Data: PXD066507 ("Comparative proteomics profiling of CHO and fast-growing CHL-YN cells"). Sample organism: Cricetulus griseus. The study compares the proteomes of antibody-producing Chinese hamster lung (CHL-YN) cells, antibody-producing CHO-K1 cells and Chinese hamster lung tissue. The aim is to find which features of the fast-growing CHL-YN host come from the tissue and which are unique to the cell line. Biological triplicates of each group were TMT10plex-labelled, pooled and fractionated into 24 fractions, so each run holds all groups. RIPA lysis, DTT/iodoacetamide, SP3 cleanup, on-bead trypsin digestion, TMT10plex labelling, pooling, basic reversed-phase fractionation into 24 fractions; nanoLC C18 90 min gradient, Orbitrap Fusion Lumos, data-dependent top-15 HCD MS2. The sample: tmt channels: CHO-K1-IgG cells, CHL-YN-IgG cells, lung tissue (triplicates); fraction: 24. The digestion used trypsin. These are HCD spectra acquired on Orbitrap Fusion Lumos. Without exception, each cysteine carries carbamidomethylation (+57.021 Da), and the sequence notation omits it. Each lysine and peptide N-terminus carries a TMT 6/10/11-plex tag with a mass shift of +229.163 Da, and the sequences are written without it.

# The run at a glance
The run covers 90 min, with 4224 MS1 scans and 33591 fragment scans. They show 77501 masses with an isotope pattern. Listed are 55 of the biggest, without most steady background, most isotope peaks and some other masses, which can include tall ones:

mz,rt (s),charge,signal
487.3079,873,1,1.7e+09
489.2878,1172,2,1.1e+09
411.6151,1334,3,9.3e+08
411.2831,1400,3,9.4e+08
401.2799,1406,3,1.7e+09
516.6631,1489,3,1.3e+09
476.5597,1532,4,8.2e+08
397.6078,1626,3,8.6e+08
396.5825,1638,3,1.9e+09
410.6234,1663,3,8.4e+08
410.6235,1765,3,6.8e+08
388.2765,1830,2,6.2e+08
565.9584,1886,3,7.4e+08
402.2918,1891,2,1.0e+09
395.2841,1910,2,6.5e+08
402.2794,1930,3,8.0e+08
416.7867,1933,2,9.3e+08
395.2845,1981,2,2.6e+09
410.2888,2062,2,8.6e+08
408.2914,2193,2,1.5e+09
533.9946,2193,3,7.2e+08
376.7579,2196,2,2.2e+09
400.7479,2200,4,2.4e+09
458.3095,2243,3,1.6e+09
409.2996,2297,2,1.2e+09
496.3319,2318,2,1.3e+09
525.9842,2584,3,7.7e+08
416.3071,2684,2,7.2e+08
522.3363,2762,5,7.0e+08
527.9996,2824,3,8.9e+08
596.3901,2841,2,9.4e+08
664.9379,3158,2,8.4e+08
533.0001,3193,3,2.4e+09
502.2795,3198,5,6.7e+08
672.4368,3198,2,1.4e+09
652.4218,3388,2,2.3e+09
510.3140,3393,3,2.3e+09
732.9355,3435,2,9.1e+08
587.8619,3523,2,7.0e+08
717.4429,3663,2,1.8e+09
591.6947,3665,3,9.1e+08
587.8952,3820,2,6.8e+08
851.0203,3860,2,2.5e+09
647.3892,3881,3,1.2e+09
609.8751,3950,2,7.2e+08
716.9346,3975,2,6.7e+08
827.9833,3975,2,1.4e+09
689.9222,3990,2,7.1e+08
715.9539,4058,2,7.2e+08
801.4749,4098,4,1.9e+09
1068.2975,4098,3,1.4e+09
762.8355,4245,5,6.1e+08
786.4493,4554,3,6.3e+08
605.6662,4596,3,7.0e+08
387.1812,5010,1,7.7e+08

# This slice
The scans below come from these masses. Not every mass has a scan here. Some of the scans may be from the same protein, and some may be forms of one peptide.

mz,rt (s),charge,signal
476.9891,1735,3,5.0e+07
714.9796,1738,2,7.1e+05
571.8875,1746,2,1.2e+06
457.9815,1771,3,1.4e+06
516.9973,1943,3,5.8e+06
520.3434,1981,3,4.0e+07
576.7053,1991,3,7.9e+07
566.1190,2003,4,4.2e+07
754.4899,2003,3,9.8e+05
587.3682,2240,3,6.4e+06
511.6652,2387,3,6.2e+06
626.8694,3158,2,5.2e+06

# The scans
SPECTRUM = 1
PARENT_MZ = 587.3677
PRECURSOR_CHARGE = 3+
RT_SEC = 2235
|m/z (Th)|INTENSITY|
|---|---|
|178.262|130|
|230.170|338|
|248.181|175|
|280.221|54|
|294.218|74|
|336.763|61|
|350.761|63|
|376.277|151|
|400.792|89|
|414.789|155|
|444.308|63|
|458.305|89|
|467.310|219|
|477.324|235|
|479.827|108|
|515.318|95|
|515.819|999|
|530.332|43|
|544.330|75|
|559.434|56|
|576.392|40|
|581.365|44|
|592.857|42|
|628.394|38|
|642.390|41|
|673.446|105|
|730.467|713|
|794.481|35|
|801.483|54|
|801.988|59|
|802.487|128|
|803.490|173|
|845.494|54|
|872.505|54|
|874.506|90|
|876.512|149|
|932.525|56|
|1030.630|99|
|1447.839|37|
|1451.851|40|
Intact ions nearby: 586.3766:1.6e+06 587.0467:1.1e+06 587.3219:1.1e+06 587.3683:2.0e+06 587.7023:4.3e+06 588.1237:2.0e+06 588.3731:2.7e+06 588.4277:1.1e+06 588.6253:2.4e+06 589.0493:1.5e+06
Peak annotations: [(376.277, "y1+"), (477.324, "y2+"), (576.392, "y3+"), (673.446, "y4+"), (730.467, "y5+"), (845.494, "y6+"), (932.525, "y7+"), (294.218, "b1++"), (350.761, "b2++"), (414.789, "b3++"), (458.305, "b4++"), (1030.630, "b5+"), (515.819, "b5++"), (544.330, "b6++"), (592.857, "b7++"), (642.390, "b8++"), (559.434, "a1+"), (581.365, "precursor-H2O+++"), (230.170, "whole tag")]
Rank 1: KLQSN[+0.9840]GPVTK
Match confidence: near certain, 99%
Source protein: Nucleolar and coiled-body phosphoprotein 1 isoform X1 (Nolc1, G3HXV5)

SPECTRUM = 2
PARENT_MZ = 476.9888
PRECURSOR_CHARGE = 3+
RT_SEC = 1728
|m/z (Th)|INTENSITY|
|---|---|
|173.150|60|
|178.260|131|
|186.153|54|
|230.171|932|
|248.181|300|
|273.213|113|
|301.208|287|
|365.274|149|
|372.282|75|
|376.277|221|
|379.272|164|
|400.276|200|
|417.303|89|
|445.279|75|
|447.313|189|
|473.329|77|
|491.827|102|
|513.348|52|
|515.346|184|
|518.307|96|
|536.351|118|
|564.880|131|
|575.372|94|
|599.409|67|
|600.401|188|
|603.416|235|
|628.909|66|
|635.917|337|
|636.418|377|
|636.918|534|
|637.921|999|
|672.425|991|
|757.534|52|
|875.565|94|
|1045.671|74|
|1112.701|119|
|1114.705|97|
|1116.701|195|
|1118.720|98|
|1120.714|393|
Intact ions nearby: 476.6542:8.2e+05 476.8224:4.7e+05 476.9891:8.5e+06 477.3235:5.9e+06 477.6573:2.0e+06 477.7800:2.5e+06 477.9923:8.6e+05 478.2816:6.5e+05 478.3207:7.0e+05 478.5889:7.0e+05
Peak annotations: [(376.277, "y1+"), (447.313, "y2+"), (575.372, "y3+"), (672.425, "y4+"), (515.346, "y5++"), (564.880, "y6++"), (301.208, "b1+"), (400.276, "b2+"), (757.534, "b3+"), (379.272, "b3++"), (491.827, "b5++"), (273.213, "a1+"), (372.282, "a2+"), (230.171, "whole tag")]
Rank 1: AVKPQAK
Match confidence: near certain, 99%
Source protein: Nucleolar and coiled-body phosphoprotein 1 isoform X1 (Nolc1, G3HXV5)

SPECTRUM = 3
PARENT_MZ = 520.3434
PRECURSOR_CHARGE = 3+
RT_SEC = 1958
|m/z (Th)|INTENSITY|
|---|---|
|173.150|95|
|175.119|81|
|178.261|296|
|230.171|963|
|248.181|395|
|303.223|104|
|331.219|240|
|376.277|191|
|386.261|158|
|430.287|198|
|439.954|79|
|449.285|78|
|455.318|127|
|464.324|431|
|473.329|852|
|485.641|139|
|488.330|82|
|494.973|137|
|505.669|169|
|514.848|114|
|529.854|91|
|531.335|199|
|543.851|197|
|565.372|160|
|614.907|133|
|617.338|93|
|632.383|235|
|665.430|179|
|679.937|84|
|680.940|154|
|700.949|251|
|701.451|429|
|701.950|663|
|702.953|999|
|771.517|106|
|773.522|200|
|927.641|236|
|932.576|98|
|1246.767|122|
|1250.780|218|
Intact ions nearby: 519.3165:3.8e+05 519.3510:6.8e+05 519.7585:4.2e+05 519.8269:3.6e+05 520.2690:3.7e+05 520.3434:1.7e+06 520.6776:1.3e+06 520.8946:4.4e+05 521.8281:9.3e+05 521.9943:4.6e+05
Peak annotations: [(376.277, "y1+"), (473.329, "y2+"), (927.641, "y4+"), (464.324, "y4++"), (514.848, "y5++"), (565.372, "y6++"), (614.907, "y7++"), (331.219, "b1+"), (430.287, "b2+"), (531.335, "b3+"), (632.383, "b4+"), (543.851, "b6++"), (455.318, "y2-H2O+"), (303.223, "a1+"), (230.171, "whole tag")]
Rank 1: TVTTPKPK
Match confidence: near certain, 99%
Source protein: Nucleolar and coiled-body phosphoprotein 1 isoform X1 (Nolc1, G3HXV5)

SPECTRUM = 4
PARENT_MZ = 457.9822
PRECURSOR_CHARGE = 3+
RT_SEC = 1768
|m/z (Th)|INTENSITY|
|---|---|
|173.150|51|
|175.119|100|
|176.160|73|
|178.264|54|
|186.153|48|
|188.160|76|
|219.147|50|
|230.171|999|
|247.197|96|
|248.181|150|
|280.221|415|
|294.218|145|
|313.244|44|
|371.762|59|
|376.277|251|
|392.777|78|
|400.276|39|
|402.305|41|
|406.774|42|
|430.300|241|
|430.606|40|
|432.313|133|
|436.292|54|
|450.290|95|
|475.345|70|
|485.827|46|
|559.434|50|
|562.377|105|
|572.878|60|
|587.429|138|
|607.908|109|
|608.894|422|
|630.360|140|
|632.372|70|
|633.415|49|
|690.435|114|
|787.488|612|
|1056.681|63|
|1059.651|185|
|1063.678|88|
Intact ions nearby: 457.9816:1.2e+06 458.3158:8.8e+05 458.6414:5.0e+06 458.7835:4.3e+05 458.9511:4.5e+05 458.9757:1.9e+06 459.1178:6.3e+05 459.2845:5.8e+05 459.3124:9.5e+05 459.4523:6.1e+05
Peak annotations: nothing assigned
Rank 1: no peptide assigned

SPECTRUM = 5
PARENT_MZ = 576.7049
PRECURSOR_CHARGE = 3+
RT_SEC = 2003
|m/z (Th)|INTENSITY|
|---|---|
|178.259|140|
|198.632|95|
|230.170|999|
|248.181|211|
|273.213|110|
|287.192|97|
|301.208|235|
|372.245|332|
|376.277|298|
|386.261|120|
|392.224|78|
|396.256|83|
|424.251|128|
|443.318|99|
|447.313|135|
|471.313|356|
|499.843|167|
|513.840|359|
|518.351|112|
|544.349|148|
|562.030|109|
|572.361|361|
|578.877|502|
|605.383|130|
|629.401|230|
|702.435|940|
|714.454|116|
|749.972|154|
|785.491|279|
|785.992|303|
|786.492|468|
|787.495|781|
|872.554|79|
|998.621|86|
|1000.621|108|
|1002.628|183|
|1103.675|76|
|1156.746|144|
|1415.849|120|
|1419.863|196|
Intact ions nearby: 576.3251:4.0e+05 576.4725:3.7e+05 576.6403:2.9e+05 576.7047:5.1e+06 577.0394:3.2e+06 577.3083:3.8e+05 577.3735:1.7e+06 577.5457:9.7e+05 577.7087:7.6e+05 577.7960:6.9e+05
Peak annotations: [(376.277, "y1+"), (447.313, "y2+"), (518.351, "y3+"), (605.383, "y4+"), (702.435, "y5+"), (1156.746, "y7+"), (578.877, "y7++"), (629.401, "y8++"), (714.454, "y10++"), (301.208, "b1+"), (372.245, "b2+"), (471.313, "b3+"), (572.361, "b4+"), (513.840, "b6++"), (273.213, "a1+"), (443.318, "a3+"), (230.170, "whole tag")]
Rank 1: AAVTPKPSAAK
Match confidence: near certain, 99%
Source protein: Nucleolar and coiled-body phosphoprotein 1 isoform X1 (Nolc1, G3HXV5)

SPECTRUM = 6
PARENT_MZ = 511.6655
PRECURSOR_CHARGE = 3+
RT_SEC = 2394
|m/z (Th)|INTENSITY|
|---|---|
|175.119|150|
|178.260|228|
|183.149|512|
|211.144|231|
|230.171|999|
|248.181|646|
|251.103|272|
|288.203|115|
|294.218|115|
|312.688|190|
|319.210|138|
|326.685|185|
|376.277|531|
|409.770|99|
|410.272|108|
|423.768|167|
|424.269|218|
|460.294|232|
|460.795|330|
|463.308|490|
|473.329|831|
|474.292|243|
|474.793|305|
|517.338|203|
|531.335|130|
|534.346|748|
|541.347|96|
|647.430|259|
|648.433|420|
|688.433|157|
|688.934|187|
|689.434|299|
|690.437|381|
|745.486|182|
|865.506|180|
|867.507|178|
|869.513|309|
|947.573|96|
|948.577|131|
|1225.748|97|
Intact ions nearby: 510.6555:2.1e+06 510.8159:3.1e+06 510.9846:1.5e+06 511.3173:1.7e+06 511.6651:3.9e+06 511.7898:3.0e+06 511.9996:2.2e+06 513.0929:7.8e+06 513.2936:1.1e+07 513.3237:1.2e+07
Peak annotations: [(376.277, "y1+"), (473.329, "y2+"), (294.218, "b1++"), (423.768, "b3++"), (947.573, "b4+"), (474.292, "b4++"), (230.171, "whole tag")]
Rank 1: KMQTIPK
Match confidence: near certain, 99%
Source protein: Nucleolar and coiled-body phosphoprotein 1 isoform X1 (Nolc1, G3HXV5)

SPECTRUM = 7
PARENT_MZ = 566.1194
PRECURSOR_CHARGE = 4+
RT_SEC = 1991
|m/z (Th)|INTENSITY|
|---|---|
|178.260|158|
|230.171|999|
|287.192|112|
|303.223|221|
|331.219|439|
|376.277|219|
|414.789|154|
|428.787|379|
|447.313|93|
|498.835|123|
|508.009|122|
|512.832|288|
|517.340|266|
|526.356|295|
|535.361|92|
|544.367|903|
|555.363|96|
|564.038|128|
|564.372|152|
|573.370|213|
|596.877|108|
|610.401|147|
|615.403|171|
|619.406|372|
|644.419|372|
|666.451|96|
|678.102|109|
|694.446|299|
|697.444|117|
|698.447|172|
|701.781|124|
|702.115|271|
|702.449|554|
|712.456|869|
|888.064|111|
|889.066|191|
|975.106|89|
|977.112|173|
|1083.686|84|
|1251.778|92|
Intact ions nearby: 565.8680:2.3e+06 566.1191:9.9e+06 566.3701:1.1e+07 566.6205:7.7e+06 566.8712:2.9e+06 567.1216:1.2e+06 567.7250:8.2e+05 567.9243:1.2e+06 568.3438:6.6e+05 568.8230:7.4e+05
Peak annotations: [(376.277, "y1+"), (447.313, "y2+"), (544.367, "y3+"), (615.403, "y4+"), (712.456, "y5+"), (535.361, "y6++"), (619.406, "y8++"), (644.419, "y13+++"), (331.219, "b1+"), (428.787, "b4++"), (512.832, "b6++"), (596.877, "b8++"), (517.340, "b9+++"), (573.370, "b11+++"), (526.356, "y3-H2O+"), (303.223, "a1+"), (694.446, "internal-PAKPA"), (230.171, "whole tag")]
Rank 1: TPAKPAPAKPAPAK
Match confidence: near certain, 99%
Source protein: Nucleolar and coiled-body phosphoprotein 1 isoform X1 (Nolc1, G3HXV5)

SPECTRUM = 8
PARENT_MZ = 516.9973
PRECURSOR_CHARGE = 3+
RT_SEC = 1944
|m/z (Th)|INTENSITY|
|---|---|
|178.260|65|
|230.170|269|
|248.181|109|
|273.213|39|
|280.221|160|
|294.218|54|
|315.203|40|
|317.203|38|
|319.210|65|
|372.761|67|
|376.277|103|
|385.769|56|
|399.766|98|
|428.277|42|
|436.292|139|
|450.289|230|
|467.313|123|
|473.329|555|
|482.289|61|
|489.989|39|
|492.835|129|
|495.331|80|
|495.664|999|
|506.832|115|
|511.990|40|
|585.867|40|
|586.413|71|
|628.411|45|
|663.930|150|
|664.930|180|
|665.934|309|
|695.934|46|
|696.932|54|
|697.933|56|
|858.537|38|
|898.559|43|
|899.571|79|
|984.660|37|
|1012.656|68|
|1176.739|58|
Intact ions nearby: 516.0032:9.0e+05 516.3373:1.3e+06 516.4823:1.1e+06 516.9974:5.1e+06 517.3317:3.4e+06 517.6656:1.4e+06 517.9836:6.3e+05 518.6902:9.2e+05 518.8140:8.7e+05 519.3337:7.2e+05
Relative to scan 6, this peptide measures about 16.00 Da heavier. The peaks in common include scan 6's b1++, y1+ and y2+. Shifted by that mass, divided by the ion's charge: that scan's b4++ to 482.289.
Peak annotations: [(376.277, "y1+"), (473.329, "y2+"), (586.413, "y3+"), (294.218, "b1++"), (482.289, "b4++"), (898.559, "y6-CH4SO+"), (899.571, "b4-CH4SO+"), (1012.656, "b5-CH4SO+"), (495.664, "precursor-CH4SO+++"), (230.170, "whole tag")]
Rank 1: KM[+15.9949]QTIPK
Match confidence: near certain, 99%
Source protein: Nucleolar and coiled-body phosphoprotein 1 isoform X1 (Nolc1, G3HXV5)

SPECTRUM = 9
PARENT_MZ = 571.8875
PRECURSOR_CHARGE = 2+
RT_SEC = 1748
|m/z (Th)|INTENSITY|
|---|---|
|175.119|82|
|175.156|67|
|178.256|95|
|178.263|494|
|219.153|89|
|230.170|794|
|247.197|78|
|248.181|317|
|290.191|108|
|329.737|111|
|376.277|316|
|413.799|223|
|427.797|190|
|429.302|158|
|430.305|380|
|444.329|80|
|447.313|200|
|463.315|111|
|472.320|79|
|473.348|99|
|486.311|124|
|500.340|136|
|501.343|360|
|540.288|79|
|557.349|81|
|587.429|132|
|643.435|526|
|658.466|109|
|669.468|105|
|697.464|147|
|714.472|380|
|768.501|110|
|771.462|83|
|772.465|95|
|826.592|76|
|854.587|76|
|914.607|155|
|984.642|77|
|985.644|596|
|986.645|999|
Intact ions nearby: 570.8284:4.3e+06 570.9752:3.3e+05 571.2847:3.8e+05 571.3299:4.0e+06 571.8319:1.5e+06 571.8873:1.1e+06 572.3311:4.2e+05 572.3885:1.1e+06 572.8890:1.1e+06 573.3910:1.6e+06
Peak annotations: nothing assigned
Rank 1: unassigned

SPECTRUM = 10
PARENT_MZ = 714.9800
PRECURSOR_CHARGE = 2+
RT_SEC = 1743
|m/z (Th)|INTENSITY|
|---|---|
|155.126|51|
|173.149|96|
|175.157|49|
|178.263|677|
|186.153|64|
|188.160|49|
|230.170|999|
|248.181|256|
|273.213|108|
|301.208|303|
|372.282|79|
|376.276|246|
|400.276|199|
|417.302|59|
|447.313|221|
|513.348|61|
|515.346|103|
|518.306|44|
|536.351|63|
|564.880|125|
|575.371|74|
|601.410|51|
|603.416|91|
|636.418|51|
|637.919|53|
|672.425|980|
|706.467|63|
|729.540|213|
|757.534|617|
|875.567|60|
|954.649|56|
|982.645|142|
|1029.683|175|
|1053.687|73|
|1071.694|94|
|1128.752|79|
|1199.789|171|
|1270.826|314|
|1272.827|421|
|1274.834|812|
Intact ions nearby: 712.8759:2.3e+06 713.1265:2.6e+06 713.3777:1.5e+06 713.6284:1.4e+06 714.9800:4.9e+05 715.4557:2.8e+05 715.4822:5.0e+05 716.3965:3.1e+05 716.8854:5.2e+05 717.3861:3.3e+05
Same neutral mass as scan 2, at another charge and at about the same time. Recurring here: that scan's b2+, b3+, y1+, y2+, y3+, y4+, y5++ and y6++.
Peak annotations: [(376.276, "y1+"), (447.313, "y2+"), (575.371, "y3+"), (672.425, "y4+"), (1029.683, "y5+"), (515.346, "y5++"), (1128.752, "y6+"), (564.880, "y6++"), (301.208, "b1+"), (400.276, "b2+"), (757.534, "b3+"), (982.645, "b5+"), (1053.687, "b6+"), (273.213, "a1+"), (372.282, "a2+"), (729.540, "a3+"), (954.649, "a5+"), (706.467, "precursor-NH3++"), (230.170, "whole tag")]
Rank 1: AVKPQAK
Match confidence: near certain, 99%
Source protein: Nucleolar and coiled-body phosphoprotein 1 isoform X1 (Nolc1, G3HXV5)

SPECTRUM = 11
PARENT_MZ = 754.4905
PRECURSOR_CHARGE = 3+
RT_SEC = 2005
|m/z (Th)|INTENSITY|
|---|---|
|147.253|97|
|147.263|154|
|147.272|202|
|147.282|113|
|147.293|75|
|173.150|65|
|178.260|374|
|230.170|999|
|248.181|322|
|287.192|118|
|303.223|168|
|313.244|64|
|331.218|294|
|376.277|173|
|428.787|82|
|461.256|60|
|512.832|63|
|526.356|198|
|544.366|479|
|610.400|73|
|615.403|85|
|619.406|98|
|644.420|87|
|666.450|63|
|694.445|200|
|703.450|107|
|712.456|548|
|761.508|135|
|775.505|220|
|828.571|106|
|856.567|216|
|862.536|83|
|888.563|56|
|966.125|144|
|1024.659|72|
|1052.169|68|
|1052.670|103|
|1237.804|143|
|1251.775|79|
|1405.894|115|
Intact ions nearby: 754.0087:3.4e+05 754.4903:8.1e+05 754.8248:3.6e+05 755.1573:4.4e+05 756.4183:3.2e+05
The same neutral mass as scan 7, at another charge and at about the same time. The peaks in common include that scan's b4++, b6++, y1+, y3+, y4+, y5+, y8++ and y13+++.
Peak annotations: [(376.277, "y1+"), (544.366, "y3+"), (615.403, "y4+"), (712.456, "y5+"), (1237.804, "y8+"), (619.406, "y8++"), (1405.894, "y10+"), (703.450, "y10++"), (966.125, "y13++"), (644.420, "y13+++"), (331.218, "b1+"), (856.567, "b4+"), (428.787, "b4++"), (1024.659, "b6+"), (512.832, "b6++"), (775.505, "b9++"), (526.356, "y3-H2O+"), (303.223, "a1+"), (828.571, "a4+"), (694.445, "internal-PAKPA"), (230.170, "whole tag")]
Rank 1: TPAKPAPAKPAPAK
Match confidence: near certain, 99%
Source protein: Nucleolar and coiled-body phosphoprotein 1 isoform X1 (Nolc1, G3HXV5)

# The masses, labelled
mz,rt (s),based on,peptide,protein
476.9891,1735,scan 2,AVKPQAK,Nolc1
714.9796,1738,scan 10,AVKPQAK,Nolc1
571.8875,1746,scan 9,no label,-
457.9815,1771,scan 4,no label,-
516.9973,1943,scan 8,KM[+15.9949]QTIPK,Nolc1
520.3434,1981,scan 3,TVTTPKPK,Nolc1
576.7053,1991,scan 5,AAVTPKPSAAK,Nolc1
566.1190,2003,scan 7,TPAKPAPAKPAPAK,Nolc1
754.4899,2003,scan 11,TPAKPAPAKPAPAK,Nolc1
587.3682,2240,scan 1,KLQSN[+0.9840]GPVTK,Nolc1
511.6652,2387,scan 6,KMQTIPK,Nolc1
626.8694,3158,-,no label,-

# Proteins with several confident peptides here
- Scans 1, 2, 3, 5, 6, 7, 8, 10 and 11: 6 peptides of Nucleolar and coiled-body phosphoprotein 1 isoform X1 (Nolc1, G3HXV5). These scans cover residues 67-76, 154-160, 248-254, 357-370, 403-413 and 453-460 of its 699 residues.